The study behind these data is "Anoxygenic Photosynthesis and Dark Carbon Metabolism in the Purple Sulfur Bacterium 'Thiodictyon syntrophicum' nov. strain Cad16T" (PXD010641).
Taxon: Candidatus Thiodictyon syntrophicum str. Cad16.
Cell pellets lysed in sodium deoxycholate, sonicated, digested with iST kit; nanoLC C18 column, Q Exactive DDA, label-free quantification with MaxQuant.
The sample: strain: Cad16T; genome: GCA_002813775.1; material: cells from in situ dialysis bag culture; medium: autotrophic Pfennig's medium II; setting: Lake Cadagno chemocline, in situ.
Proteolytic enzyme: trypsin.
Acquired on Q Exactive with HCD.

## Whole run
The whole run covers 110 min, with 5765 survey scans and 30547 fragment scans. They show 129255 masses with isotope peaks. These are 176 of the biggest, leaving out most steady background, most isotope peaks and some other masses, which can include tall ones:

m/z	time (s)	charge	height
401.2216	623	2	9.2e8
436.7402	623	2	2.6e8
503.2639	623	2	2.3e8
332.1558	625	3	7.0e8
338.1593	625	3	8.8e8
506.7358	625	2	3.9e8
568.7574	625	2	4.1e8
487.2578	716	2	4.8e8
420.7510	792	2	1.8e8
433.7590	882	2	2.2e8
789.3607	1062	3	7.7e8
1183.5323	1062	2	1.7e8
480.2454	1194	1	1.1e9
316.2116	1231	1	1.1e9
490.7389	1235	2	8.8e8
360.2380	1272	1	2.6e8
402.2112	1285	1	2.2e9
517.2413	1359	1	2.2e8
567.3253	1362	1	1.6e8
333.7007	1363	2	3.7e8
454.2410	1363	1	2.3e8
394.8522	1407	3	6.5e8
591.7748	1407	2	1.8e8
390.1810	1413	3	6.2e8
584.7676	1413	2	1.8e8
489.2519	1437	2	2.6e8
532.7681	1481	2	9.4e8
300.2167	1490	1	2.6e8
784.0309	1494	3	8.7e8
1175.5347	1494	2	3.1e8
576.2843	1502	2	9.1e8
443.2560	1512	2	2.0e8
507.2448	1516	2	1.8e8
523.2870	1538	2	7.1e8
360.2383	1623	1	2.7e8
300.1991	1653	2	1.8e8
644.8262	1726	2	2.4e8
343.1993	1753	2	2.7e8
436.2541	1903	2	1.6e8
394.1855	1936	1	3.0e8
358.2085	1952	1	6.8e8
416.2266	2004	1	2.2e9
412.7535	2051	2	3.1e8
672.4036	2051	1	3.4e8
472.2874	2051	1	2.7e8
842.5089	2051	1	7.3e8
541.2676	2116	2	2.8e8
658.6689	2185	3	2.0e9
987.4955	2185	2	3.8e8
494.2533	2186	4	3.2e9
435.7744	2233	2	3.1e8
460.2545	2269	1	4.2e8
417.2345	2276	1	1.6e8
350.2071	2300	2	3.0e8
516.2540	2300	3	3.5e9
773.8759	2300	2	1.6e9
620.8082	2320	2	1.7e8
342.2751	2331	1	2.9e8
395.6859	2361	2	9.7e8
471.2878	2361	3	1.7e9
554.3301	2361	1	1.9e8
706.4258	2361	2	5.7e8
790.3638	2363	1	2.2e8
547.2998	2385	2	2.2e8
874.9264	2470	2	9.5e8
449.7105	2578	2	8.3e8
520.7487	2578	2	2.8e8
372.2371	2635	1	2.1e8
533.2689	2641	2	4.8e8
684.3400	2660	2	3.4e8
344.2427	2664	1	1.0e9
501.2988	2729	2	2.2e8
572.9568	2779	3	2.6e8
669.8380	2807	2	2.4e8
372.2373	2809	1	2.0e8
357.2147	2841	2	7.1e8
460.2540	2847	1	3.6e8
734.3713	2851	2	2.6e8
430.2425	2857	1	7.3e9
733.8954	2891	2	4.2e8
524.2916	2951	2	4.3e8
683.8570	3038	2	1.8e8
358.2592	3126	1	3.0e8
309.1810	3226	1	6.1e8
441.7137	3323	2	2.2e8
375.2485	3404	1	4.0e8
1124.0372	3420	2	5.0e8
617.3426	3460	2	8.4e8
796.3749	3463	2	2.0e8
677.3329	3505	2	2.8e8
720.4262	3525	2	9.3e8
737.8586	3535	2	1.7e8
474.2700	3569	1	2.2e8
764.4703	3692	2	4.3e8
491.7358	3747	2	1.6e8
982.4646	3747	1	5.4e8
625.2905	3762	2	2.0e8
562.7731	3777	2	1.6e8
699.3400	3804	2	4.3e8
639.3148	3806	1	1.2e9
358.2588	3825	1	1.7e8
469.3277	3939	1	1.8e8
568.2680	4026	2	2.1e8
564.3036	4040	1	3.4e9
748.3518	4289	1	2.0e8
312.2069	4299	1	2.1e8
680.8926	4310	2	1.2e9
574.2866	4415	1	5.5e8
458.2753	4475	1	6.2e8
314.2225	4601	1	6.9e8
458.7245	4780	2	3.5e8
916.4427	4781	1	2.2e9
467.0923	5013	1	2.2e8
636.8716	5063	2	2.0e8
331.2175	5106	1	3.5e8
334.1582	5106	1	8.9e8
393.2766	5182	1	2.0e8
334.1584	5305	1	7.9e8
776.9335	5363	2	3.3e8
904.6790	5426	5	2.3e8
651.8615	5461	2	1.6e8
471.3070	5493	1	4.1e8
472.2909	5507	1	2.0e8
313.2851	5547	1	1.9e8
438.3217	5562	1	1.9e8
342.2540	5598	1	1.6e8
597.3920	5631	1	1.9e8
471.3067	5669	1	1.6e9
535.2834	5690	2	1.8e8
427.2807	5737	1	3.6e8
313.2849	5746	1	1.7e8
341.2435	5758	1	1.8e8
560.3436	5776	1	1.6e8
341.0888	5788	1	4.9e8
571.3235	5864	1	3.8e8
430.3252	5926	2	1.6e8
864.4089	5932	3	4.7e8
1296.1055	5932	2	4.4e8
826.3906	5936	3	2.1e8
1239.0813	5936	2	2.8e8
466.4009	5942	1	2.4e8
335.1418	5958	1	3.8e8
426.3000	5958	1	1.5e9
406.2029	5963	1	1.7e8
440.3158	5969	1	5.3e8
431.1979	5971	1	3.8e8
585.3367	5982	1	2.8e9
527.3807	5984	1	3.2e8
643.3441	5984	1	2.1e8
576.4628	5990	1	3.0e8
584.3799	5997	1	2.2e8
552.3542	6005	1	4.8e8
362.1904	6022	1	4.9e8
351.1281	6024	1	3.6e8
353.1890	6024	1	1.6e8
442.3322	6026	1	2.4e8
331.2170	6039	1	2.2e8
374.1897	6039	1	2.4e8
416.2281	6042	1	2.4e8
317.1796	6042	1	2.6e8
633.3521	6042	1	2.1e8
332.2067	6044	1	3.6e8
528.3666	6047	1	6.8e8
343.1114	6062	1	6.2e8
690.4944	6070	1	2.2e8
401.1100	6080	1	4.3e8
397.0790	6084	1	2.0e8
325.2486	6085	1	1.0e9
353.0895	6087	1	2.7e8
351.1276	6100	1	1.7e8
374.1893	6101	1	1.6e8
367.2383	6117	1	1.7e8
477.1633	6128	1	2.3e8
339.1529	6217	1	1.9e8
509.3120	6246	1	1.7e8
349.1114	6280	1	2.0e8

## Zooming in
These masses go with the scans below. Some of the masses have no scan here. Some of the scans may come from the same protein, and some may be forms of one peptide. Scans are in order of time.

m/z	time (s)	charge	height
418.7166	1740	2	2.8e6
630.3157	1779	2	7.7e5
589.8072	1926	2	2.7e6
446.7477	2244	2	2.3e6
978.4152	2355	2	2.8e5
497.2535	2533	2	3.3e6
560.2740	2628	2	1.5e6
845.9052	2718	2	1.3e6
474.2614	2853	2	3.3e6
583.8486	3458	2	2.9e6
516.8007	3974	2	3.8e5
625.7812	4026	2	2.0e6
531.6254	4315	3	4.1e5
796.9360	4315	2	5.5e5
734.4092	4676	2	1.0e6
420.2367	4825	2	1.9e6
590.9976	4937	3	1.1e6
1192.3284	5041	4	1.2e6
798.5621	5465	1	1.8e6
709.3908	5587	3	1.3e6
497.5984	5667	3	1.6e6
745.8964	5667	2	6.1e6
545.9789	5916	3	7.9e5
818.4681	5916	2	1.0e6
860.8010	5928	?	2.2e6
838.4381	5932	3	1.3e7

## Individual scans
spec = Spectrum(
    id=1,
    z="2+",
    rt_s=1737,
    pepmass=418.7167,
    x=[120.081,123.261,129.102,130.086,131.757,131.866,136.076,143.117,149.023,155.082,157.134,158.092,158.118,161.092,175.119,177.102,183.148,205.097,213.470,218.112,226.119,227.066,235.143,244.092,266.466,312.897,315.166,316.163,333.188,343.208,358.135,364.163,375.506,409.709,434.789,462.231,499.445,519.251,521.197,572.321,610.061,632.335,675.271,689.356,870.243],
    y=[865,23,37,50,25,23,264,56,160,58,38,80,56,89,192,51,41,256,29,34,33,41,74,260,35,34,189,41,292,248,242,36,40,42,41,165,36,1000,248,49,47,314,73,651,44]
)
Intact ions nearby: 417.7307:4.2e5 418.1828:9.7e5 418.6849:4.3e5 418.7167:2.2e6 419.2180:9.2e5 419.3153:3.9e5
Fragment matches: 120.081 Imm-F; 158.092 y1-NH3; 175.119 y1; 177.102 a2; 205.097 b2; 316.163 y3-NH3; 333.188 y3; 409.709 precursor-H2O++; 462.231 y4; 519.251 y5; 632.335 y6; 689.356 y7
Top hit: FGLGESAR
How sure: confident, 99%
Protein: OmpA-like domain-containing protein (THSYN_24610, A0A2K8UEA5, Candidatus Thiodictyon)

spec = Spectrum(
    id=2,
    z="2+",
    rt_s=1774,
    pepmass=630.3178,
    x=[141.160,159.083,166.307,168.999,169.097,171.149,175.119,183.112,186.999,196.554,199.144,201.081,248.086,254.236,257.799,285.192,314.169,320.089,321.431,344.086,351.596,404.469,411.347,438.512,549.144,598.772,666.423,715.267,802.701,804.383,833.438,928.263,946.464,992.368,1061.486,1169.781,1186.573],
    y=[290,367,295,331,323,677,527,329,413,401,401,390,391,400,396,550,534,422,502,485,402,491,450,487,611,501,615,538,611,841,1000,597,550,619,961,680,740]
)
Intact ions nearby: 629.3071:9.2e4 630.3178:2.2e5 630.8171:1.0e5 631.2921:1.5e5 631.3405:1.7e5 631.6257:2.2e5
Fragment matches: 171.149 a2; 175.119 y1; 199.144 b2; 314.169 b3; 804.383 y7; 946.464 y9; 1061.486 y10
Top hit: VVDAANDADITR
How sure: possible, 60%
Other possibilities: something unlisted - possible, 40%
Protein: Polyhydroxyalkanoate synthesis repressor PhaR (THSYN_06900, A0A2K8UGK4, Candidatus Thiodictyon), if the peptide is right

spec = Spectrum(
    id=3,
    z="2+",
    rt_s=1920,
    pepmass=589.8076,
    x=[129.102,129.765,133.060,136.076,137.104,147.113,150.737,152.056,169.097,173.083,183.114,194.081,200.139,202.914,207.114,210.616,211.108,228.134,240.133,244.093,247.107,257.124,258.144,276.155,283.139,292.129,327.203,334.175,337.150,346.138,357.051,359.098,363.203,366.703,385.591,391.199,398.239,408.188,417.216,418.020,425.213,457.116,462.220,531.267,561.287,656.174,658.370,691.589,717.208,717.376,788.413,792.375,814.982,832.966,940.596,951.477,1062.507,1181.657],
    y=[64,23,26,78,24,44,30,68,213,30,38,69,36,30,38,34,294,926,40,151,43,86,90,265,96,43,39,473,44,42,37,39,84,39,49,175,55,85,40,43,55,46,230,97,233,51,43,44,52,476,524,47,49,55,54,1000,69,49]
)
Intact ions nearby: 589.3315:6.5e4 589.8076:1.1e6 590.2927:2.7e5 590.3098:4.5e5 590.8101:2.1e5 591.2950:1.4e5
Fragment matches: 129.102 y1-H2O; 136.076 Imm-Y; 147.113 y1; 200.139 a2; 211.108 b2-NH3; 228.134 b2; 258.144 y2-H2O; 276.155 y2; 292.129 internal QY; 327.203 internal AGVV; 363.203 a3; 391.199 b3; 462.220 y4; 531.267 y10-H2O++; 561.287 y5; 717.376 y7; 788.413 y8; 951.477 y9; 1062.507 y10-NH3
Top hit: VQYAGVVADEK
How sure: confident, 99%
Protein: OmpA-like domain-containing protein (THSYN_24610, A0A2K8UEA5, Candidatus Thiodictyon)

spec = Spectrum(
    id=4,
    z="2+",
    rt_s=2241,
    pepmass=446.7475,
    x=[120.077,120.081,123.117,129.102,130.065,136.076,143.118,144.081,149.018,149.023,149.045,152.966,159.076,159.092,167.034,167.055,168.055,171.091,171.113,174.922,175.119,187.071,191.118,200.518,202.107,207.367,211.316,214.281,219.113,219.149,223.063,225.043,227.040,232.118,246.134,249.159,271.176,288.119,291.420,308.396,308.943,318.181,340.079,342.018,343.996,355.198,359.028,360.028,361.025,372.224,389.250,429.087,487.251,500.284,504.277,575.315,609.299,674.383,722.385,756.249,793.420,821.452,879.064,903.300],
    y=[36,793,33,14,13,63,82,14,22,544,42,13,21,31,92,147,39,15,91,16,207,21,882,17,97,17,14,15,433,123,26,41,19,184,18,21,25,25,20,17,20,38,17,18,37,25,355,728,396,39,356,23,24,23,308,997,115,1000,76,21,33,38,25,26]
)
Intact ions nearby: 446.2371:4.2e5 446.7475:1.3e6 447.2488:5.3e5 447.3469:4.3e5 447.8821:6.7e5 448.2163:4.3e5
Fragment matches: 120.081 Imm-F; 143.118 internal VA-CO; 159.076 internal AD-CO; 171.113 internal VA; 175.119 y1; 187.071 internal AD; 191.118 a2; 219.113 b2; 271.176 y2-NH3; 288.119 internal ADT; 318.181 b3; 372.224 y3-NH3; 389.250 y3; 487.251 y4-NH3; 504.277 y4; 575.315 y5; 674.383 y6; 821.452 y7
Top hit: AFVADTIR
How sure: confident, 99%
Protein: OmpA-like domain-containing protein (THSYN_24610, A0A2K8UEA5, Candidatus Thiodictyon)

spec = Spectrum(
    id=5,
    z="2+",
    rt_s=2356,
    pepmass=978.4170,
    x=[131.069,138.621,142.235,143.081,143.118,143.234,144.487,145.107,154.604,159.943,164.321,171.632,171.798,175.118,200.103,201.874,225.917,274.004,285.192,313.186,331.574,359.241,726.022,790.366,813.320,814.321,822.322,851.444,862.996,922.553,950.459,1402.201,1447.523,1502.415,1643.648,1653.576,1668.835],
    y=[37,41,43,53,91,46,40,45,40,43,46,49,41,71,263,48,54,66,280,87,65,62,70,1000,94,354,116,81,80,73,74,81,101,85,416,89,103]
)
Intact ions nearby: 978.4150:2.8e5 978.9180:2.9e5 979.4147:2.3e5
Fragment matches: 143.081 b2; 200.103 b3; 285.192 a4; 313.186 b4; 790.366 b16++; 813.320 y15-H2O++; 822.322 y15++; 1447.523 y13; 1643.648 y15
Top hit: AAGIPVGGERPDDNDDDDQ
How sure: likely, 70%
Other possibilities: something unlisted - unlikely, 30%
Protein: Polyhydroxyalkanoate synthesis repressor PhaR (THSYN_06900, A0A2K8UGK4, Candidatus Thiodictyon), if the peptide is right

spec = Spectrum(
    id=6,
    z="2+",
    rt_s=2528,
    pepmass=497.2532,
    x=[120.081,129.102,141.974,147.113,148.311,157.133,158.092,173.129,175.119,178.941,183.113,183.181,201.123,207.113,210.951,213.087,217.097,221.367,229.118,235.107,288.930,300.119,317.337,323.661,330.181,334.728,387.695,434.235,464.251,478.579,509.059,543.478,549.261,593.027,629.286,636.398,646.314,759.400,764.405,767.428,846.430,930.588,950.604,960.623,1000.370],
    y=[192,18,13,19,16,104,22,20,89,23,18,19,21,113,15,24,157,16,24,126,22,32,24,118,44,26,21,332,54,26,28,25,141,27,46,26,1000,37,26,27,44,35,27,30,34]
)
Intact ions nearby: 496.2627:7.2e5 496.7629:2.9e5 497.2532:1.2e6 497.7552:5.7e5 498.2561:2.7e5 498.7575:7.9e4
Fragment matches: 120.081 Imm-F; 158.092 y1-NH3; 173.129 internal SL-CO; 175.119 y1; 183.113 internal SL-H2O; 201.123 internal SL; 207.113 a2; 213.087 internal PD; 217.097 b2-H2O; 235.107 b2; 300.119 internal PDS; 323.661 y6++; 330.181 b3-H2O; 434.235 y4; 549.261 y5; 629.286 b6-H2O; 646.314 y6; 759.400 y7; 846.430 y8
Top hit: FSLPDSTAR
How sure: confident, 99%
Protein: OmpA-like domain-containing protein (THSYN_24610, A0A2K8UEA5, Candidatus Thiodictyon)

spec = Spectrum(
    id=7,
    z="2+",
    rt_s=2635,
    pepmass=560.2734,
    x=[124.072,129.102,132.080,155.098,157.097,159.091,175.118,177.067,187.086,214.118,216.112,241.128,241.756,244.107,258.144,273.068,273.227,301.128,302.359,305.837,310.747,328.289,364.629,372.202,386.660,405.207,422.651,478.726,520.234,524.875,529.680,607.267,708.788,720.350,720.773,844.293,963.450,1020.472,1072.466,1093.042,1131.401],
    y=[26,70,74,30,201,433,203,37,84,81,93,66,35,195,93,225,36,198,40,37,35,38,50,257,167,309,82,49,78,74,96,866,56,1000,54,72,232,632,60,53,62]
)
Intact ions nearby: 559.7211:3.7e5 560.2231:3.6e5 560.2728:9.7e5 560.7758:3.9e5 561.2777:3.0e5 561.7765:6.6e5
Fragment matches: 129.102 a2; 157.097 b2; 159.091 Imm-W; 175.118 y1; 214.118 b3; 216.112 internal GW-CO; 244.107 internal GW; 301.128 internal GGW; 405.207 y3; 520.234 y4; 607.267 y5; 720.350 y6; 963.450 y8; 1020.472 y9
Top hit: VGGWLSDTER
How sure: confident, 99%
Protein: OmpA-like domain-containing protein (THSYN_24610, A0A2K8UEA5, Candidatus Thiodictyon)

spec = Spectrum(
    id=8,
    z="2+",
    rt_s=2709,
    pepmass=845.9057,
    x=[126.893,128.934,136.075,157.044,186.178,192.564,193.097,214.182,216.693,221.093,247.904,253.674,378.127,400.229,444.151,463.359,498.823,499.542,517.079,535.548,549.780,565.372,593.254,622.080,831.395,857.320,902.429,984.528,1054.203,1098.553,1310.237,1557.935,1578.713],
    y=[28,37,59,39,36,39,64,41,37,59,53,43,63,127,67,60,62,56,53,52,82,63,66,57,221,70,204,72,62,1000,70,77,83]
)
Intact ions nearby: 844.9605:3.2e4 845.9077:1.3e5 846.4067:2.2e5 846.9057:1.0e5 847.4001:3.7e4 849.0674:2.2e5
Fragment matches: 136.075 Imm-Y; 193.097 a2; 221.093 b2; 400.229 y4; 549.780 y11++; 593.254 b6; 831.395 y8; 902.429 y9; 1098.553 y11
Top hit: GYGSDIPVASNETPAGR
How sure: probable, 90%
Protein: OmpA-like domain-containing protein (THSYN_24610, A0A2K8UEA5, Candidatus Thiodictyon)

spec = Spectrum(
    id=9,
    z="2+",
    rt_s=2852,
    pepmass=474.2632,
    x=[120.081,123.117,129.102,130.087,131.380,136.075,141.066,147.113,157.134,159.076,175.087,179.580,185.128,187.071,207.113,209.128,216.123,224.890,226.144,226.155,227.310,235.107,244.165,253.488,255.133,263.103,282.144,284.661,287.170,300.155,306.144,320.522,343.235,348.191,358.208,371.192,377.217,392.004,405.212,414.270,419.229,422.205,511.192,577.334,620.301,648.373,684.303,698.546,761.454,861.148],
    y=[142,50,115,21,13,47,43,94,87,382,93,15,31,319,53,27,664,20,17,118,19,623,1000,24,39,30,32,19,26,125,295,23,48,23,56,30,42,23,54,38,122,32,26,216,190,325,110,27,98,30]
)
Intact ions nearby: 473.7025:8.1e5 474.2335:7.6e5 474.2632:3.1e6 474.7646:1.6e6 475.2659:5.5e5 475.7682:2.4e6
Fragment matches: 129.102 y1-H2O; 130.087 y1-NH3; 136.075 Imm-Y; 147.113 y1; 157.134 internal AL-CO; 159.076 a2; 185.128 internal AL; 187.071 b2; 207.113 internal AY-CO; 226.155 y2-H2O; 235.107 internal AY; 244.165 y2; 282.144 b3-H2O; 300.155 b3; 306.144 internal AYA; 343.235 y3; 348.191 internal LAY; 371.192 b4; 405.212 internal AYAV; 414.270 y4; 419.229 internal ALAY; 577.334 y5; 648.373 y6; 761.454 y7
Top hit: DALAYAVPK
How sure: confident, 99%
Protein: OmpA-like domain-containing protein (THSYN_24610, A0A2K8UEA5, Candidatus Thiodictyon)

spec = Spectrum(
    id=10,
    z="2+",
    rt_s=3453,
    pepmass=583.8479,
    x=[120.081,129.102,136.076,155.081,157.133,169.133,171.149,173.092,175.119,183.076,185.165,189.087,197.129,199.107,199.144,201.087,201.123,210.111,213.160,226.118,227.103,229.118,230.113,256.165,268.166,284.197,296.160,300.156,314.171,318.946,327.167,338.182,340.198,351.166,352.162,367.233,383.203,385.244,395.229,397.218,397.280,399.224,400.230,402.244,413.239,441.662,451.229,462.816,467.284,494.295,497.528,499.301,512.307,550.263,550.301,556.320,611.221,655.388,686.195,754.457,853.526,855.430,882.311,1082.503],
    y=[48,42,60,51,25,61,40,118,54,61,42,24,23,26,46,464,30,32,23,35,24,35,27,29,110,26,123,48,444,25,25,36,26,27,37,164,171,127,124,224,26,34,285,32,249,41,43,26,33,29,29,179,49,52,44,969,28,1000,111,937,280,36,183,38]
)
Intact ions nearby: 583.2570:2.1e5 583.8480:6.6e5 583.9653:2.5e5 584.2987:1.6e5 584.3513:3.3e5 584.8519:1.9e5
Fragment matches: 169.133 internal VP-CO; 171.149 internal VV-CO; 173.092 a2; 175.119 y1; 183.076 b2-H2O; 185.165 internal LV-CO; 197.129 internal VP; 199.144 internal VV; 201.087 b2; 213.160 internal LV; 226.118 internal PAG; 256.165 internal VVG; 268.166 internal VPA; 284.197 internal ALV; 296.160 b3-H2O; 314.171 b3; 383.203 y4-NH3; 385.244 a4; 395.229 b4-H2O; 400.230 y4; 413.239 b4; 494.295 b5-H2O; 499.301 y5; 512.307 b5; 556.320 y6; 655.388 y7; 754.457 y8; 853.526 y9
Top hit: EALVVVGVPAGR
How sure: confident, 99%
Protein: OmpA-like domain-containing protein (THSYN_24610, A0A2K8UEA5, Candidatus Thiodictyon)

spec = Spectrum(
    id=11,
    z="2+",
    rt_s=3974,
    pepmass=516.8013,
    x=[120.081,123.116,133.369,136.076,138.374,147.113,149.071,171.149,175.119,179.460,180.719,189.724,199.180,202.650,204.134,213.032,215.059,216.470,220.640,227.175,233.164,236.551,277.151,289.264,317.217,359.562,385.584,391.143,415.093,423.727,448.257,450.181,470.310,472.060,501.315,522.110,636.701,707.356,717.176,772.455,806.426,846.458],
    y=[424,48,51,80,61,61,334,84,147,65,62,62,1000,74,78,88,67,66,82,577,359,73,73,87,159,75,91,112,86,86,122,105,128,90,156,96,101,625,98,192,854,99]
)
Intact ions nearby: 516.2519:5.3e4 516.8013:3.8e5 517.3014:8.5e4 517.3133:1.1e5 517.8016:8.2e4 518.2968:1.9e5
Fragment matches: -
Top hit: unassigned

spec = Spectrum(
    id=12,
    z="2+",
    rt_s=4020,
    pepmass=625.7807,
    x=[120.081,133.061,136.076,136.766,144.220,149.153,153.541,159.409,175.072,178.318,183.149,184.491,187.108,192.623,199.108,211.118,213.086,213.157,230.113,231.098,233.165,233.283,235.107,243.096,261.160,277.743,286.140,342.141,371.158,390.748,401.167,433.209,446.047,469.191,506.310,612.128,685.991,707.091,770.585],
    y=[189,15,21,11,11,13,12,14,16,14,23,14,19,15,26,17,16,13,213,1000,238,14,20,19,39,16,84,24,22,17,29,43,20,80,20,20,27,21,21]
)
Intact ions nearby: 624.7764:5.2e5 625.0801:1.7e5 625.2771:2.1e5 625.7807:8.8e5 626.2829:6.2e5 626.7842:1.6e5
Fragment matches: -
Top hit: no reliable match

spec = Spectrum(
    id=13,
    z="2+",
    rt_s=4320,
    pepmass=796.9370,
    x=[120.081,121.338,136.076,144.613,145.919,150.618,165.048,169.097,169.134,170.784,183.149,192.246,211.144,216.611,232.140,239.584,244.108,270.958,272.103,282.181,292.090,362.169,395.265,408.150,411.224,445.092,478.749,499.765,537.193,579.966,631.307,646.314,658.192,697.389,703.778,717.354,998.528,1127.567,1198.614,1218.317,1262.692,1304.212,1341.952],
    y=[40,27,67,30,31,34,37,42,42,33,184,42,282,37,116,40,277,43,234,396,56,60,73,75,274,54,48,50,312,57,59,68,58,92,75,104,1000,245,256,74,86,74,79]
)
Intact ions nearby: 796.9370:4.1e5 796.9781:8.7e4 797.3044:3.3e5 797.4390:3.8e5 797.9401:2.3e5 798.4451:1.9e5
Fragment matches: 169.097 internal AP; 183.149 internal PL-CO; 211.144 internal PL; 232.140 y2; 282.181 b3; 395.265 b4; 411.224 internal PLAE; 499.765 y10++; 646.314 y6; 717.354 y7; 998.528 y10; 1127.567 y11; 1198.614 y12
Top hit: IAPLAEPAIAAVEDGR
How sure: probable, 85%
Other possibilities: something unlisted - unlikely, 15%
Protein: Valine--tRNA ligase (valS, A0A2K8U9U2, Candidatus Thiodictyon)

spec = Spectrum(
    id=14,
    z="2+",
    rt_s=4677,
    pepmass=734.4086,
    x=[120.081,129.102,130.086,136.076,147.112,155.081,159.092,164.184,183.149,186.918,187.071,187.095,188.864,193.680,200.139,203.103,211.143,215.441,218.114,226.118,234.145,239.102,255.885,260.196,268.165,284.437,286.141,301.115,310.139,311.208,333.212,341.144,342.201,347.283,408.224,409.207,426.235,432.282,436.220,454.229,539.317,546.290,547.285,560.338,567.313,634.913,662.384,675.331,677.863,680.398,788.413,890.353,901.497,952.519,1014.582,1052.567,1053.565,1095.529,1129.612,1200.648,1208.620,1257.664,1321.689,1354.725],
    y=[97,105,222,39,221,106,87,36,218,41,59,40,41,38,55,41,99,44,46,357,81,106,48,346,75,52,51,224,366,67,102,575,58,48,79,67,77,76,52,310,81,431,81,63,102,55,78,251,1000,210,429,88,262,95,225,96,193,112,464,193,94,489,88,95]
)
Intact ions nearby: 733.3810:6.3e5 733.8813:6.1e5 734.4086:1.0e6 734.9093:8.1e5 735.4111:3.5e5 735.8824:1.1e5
Fragment matches: 129.102 y1-H2O; 130.086 y1-NH3; 147.112 y1; 155.081 internal PG; 183.149 a2; 187.071 internal AD; 211.143 b2; 226.118 internal PGA; 260.196 y2; 268.165 b3; 301.115 internal EGN; 341.144 internal PGAD; 342.201 internal DLL; 426.235 a5; 436.220 b5-H2O; 454.229 b5; 539.317 a6; 546.290 y5; 567.313 b6; 662.384 b7-H2O; 675.331 y6; 677.863 y13++; 680.398 b7; 788.413 y7; 901.497 y8; 1014.582 y9; 1129.612 y10; 1200.648 y11; 1208.620 b12; 1257.664 y12; 1321.689 b13; 1354.725 y13
Top hit: LPGADLLLEGNDIK
How sure: confident, 99%
Protein: OmpA-like domain-containing protein (THSYN_24610, A0A2K8UEA5, Candidatus Thiodictyon)

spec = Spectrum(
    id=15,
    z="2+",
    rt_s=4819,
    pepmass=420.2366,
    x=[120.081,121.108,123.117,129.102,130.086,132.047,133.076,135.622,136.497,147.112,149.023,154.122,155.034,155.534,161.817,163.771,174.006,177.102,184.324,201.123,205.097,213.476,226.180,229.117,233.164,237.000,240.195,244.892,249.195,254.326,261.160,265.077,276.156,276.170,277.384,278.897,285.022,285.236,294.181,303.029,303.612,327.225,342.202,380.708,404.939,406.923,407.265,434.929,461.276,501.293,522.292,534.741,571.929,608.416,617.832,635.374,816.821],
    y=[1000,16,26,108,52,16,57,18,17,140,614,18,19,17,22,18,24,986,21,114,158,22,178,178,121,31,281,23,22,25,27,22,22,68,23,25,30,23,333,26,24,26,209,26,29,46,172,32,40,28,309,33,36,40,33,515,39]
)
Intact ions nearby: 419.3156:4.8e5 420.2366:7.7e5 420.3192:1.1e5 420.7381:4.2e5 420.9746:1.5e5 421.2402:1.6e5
Fragment matches: 120.081 Imm-F; 129.102 y1-H2O; 130.086 y1-NH3; 147.112 y1; 177.102 a2; 201.123 internal ID-CO; 205.097 b2; 229.117 internal ID; 233.164 internal FI-CO; 261.160 internal FI; 276.170 y2-H2O; 294.181 y2; 342.202 internal IDL; 407.265 y3; 522.292 y4; 635.374 y5
Top hit: GFIDLFK
How sure: confident, 99%
Protein: OmpA-like domain-containing protein (THSYN_24610, A0A2K8UEA5, Candidatus Thiodictyon)

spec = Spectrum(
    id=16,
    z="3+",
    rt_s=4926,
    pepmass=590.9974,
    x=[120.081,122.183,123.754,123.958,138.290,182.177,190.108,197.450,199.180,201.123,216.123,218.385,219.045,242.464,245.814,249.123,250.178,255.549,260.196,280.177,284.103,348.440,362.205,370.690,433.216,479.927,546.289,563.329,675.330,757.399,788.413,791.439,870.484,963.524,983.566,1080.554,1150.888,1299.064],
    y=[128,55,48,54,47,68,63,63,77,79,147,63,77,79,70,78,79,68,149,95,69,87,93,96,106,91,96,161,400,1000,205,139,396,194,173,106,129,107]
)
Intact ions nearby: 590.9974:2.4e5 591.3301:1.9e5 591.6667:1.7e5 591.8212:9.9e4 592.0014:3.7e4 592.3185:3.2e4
Relative to scan 14, the neutral mass is about 303.17 Da heavier. Shared peaks include scan 14's y2, y5, y6 and y7. Shifted by that mass: scan 14's b5 to 757.399 (b7 here), b6 to 870.484 (b8 here), b7 to 983.566 (b9 here).
Fragment matches: 120.081 Imm-F; 260.196 y2; 370.690 b7-NH3++; 546.289 y5; 675.330 y6; 757.399 b7; 788.413 y7; 870.484 b8; 983.566 b9
Top hit: FRLPGADLLLEGNDIK
How sure: probable, 90%
Protein: OmpA-like domain-containing protein (THSYN_24610, A0A2K8UEA5, Candidatus Thiodictyon)

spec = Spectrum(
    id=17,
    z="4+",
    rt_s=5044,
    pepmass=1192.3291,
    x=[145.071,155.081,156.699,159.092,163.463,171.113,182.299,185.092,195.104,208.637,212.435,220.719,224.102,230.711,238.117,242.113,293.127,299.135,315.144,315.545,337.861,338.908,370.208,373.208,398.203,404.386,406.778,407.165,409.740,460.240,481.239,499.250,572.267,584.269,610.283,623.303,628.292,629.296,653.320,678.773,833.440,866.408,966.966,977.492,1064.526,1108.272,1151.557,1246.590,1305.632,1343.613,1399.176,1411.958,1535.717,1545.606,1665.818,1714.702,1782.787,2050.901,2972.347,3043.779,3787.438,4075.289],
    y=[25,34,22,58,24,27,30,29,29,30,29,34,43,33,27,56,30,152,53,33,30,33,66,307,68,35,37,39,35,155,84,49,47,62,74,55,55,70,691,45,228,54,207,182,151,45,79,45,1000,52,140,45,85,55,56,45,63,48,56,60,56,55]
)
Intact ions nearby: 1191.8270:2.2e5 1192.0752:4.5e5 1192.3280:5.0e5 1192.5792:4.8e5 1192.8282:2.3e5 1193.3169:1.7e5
Fragment matches: -
Top hit: no reliable match

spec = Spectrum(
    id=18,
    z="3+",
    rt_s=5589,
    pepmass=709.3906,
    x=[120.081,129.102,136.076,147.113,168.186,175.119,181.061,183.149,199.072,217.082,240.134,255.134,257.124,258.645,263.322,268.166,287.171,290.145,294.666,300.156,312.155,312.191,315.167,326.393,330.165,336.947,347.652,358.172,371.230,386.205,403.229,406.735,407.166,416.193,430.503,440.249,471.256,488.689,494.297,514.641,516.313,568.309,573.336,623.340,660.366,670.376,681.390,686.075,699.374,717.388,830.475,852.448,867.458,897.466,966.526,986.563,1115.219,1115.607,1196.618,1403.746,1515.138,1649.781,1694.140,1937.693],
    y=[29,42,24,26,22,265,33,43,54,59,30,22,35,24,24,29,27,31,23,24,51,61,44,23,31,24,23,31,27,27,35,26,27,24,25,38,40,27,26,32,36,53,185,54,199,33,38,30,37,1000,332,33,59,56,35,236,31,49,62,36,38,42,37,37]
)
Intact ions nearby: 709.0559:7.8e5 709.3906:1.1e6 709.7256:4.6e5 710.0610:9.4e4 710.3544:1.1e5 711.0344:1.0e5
Fragment matches: 175.119 y1; 199.072 b2-H2O; 217.082 b2; 257.124 internal GAQ; 287.171 y5++; 290.145 y2; 300.156 internal LEG; 312.155 b3-H2O; 312.191 internal PLT; 315.167 internal LGSG; 330.165 b3; 358.172 internal TGAQ; 371.230 internal SGLI; 386.205 y3-NH3; 403.229 y3; 406.735 y8-H2O++; 440.249 internal PLTGA; 516.313 y4; 568.309 internal PLTGAQ; 573.336 y5; 623.340 b6-H2O; 660.366 y6; 699.374 y7-H2O; 717.388 y7; 830.475 y8; 897.466 b9; 986.563 y10; 1115.607 y11; 1196.618 b12
Top hit: ESLPLTGAQLEGVLGSGLIDR selected as M+1
How sure: confident, 99%
Protein: OmpA-like domain-containing protein (THSYN_24610, A0A2K8UEA5, Candidatus Thiodictyon)

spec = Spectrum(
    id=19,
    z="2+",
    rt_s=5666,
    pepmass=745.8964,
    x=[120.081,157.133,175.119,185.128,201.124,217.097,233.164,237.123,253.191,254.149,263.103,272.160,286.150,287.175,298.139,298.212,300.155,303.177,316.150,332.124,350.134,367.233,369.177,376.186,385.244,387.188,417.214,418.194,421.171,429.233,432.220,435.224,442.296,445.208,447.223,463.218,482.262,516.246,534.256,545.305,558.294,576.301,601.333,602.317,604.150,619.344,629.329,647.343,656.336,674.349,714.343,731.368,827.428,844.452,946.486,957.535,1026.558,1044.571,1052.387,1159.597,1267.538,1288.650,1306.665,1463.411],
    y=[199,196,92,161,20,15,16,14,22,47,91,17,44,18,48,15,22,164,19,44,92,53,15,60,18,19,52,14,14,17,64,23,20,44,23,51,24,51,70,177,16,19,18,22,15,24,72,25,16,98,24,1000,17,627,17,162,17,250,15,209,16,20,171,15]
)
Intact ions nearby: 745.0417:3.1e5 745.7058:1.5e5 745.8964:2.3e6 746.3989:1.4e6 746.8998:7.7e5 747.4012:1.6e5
Fragment matches: 120.081 Imm-F; 157.133 a2; 175.119 y1; 185.128 b2; 201.124 internal SL; 263.103 internal FD; 286.150 y2-NH3; 298.139 internal DSL-H2O; 300.155 internal IGE; 303.177 y2; 316.150 internal DSL; 332.124 internal FDS-H2O; 350.134 internal FDS; 376.186 internal LFD; 429.233 internal DSLI; 432.220 y3; 447.223 b4; 463.218 internal LFDS; 516.246 b5-H2O; 534.256 b5; 545.305 y4; 619.344 a6; 629.329 b6-H2O; 647.343 b6; 656.336 y5-H2O; 674.349 y5; 714.343 y6-NH3; 731.368 y6; 827.428 y7-NH3; 844.452 y7; 946.486 b9; 957.535 y8; 1026.558 y9-H2O; 1044.571 y9; 1159.597 y10; 1288.650 y11-H2O; 1306.665 y11
Top hit: ALFDSLIGELEQR
How sure: confident, 99%
Protein: OmpA-like domain-containing protein (THSYN_24610, A0A2K8UEA5, Candidatus Thiodictyon)

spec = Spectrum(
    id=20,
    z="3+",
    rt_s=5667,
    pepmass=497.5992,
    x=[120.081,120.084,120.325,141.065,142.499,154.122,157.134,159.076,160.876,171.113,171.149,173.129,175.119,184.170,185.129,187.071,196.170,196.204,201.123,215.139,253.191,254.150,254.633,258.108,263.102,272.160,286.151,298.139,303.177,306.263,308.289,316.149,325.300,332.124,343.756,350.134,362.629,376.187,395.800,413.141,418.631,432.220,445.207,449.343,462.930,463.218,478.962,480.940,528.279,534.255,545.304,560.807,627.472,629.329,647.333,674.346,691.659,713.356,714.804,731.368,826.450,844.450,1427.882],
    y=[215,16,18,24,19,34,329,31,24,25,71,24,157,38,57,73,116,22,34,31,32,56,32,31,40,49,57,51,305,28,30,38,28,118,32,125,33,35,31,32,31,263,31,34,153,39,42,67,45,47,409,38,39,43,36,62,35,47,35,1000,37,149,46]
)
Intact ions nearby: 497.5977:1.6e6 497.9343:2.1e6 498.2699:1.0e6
Same neutral mass as scan 19, in a different charge state and at about the same time. The peaks in common include scan 19's b6, y1, y2, y3, y4, y5, y6 and y7.
Fragment matches: 120.081 Imm-F; 157.134 a2; 159.076 internal GE-CO; 171.113 internal IG; 173.129 internal SL-CO; 175.119 y1; 185.129 b2; 187.071 internal GE; 201.123 internal SL; 258.108 internal EQ; 263.102 internal FD; 286.151 y2-NH3; 298.139 internal DSL-H2O; 303.177 y2; 316.149 internal DSL; 332.124 internal FDS-H2O; 350.134 internal FDS; 376.187 internal LFD; 432.220 y3; 463.218 internal LFDS; 528.279 y4-NH3; 534.255 b5; 545.304 y4; 629.329 b6-H2O; 647.333 b6; 674.346 y5; 713.356 y6-H2O; 731.368 y6; 844.450 y7
Top hit: ALFDSLIGELEQR
How sure: confident, 99%
Protein: OmpA-like domain-containing protein (THSYN_24610, A0A2K8UEA5, Candidatus Thiodictyon)

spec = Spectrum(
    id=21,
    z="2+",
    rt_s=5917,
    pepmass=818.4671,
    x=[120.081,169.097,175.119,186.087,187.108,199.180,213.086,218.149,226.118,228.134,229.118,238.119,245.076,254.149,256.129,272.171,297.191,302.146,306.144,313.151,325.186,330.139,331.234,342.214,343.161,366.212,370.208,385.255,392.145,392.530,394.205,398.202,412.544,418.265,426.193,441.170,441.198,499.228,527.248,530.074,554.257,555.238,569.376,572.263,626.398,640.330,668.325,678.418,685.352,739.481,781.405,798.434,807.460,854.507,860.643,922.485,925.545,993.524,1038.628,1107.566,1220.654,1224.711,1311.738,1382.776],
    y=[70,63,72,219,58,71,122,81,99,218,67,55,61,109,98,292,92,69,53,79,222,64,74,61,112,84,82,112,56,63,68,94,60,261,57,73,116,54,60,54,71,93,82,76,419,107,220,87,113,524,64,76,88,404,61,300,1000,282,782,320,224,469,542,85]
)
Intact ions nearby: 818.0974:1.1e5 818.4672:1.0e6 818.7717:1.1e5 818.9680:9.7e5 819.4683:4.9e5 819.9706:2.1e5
Fragment matches: 169.097 internal PA; 175.119 y1; 226.118 internal GPA; 229.118 internal DL; 238.119 internal PAS-H2O; 254.149 b3; 256.129 internal PAS; 272.171 y2; 297.191 a4; 313.151 internal GPAS; 325.186 b4; 385.255 y3; 394.205 b5-H2O; 569.376 y5; 626.398 y6; 739.481 y7; 854.507 y8; 925.545 y9; 1038.628 y10; 1224.711 y11; 1311.738 y12; 1382.776 y13
Top hit: VGPASWLADLGALLPR
How sure: confident, 99%
Protein: OmpA-like domain-containing protein (THSYN_24610, A0A2K8UEA5, Candidatus Thiodictyon)

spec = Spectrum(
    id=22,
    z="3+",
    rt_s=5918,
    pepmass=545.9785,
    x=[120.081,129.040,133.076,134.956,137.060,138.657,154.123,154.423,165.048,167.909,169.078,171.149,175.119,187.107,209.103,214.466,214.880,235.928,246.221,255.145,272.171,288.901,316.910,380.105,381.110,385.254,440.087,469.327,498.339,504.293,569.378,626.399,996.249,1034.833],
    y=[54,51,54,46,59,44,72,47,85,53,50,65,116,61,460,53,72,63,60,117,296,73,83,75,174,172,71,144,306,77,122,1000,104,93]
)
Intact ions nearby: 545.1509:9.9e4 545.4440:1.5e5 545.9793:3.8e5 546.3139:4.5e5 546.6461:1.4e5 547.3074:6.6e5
The same neutral mass as scan 21, at another charge and at about the same time. Recurring here: that scan's y1, y2, y3, y5 and y6.
Fragment matches: 175.119 y1; 255.145 y2-NH3; 272.171 y2; 385.254 y3; 498.339 y4; 569.378 y5; 626.399 y6
Top hit: VGPASWLADLGALLPR
How sure: probable, 90%
Protein: OmpA-like domain-containing protein (THSYN_24610, A0A2K8UEA5, Candidatus Thiodictyon)

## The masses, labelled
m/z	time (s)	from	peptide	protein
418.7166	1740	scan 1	FGLGESAR	OmpA-like domain-containing protein (A0A2K8UEA5)
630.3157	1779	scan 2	VVDAANDADITR (uncertain)	Polyhydroxyalkanoate synthesis repressor PhaR (A0A2K8UGK4), if the peptide is right
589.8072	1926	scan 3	VQYAGVVADEK	OmpA-like domain-containing protein (A0A2K8UEA5)
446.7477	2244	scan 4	AFVADTIR	OmpA-like domain-containing protein (A0A2K8UEA5)
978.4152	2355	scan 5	AAGIPVGGERPDDNDDDDQ (uncertain)	Polyhydroxyalkanoate synthesis repressor PhaR (A0A2K8UGK4), if the peptide is right
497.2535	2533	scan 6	FSLPDSTAR	OmpA-like domain-containing protein (A0A2K8UEA5)
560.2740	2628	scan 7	VGGWLSDTER	OmpA-like domain-containing protein (A0A2K8UEA5)
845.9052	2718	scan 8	GYGSDIPVASNETPAGR	OmpA-like domain-containing protein (A0A2K8UEA5)
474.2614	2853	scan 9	DALAYAVPK	OmpA-like domain-containing protein (A0A2K8UEA5)
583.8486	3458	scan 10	EALVVVGVPAGR	OmpA-like domain-containing protein (A0A2K8UEA5)
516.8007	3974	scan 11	unlabelled	-
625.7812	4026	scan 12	unlabelled	-
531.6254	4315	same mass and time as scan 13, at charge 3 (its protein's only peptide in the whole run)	IAPLAEPAIAAVEDGR	valS (rests on one peptide)
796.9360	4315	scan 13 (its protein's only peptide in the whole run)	IAPLAEPAIAAVEDGR	valS (rests on one peptide)
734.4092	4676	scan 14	LPGADLLLEGNDIK	OmpA-like domain-containing protein (A0A2K8UEA5)
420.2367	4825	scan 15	GFIDLFK	OmpA-like domain-containing protein (A0A2K8UEA5)
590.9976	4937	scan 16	FRLPGADLLLEGNDIK	OmpA-like domain-containing protein (A0A2K8UEA5)
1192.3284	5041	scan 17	unlabelled	-
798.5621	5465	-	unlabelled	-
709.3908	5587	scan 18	ESLPLTGAQLEGVLGSGLIDR selected as M+1	OmpA-like domain-containing protein (A0A2K8UEA5)
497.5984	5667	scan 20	ALFDSLIGELEQR	OmpA-like domain-containing protein (A0A2K8UEA5)
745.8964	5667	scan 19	ALFDSLIGELEQR	OmpA-like domain-containing protein (A0A2K8UEA5)
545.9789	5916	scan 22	VGPASWLADLGALLPR	OmpA-like domain-containing protein (A0A2K8UEA5)
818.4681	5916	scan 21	VGPASWLADLGALLPR	OmpA-like domain-containing protein (A0A2K8UEA5)
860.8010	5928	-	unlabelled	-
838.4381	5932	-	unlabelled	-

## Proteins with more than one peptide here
- Scans 1, 3, 4, 6, 7, 8, 9, 10, 14, 15, 16, 18, 19, 20, 21 and 22: 14 peptides of OmpA-like domain-containing protein (THSYN_24610, A0A2K8UEA5, Candidatus Thiodictyon). These scans cover residues 2-30, 42-48, 65-85, 90-107, 316-326, 354-395, 516-527 and 532-548 of its 560 residues.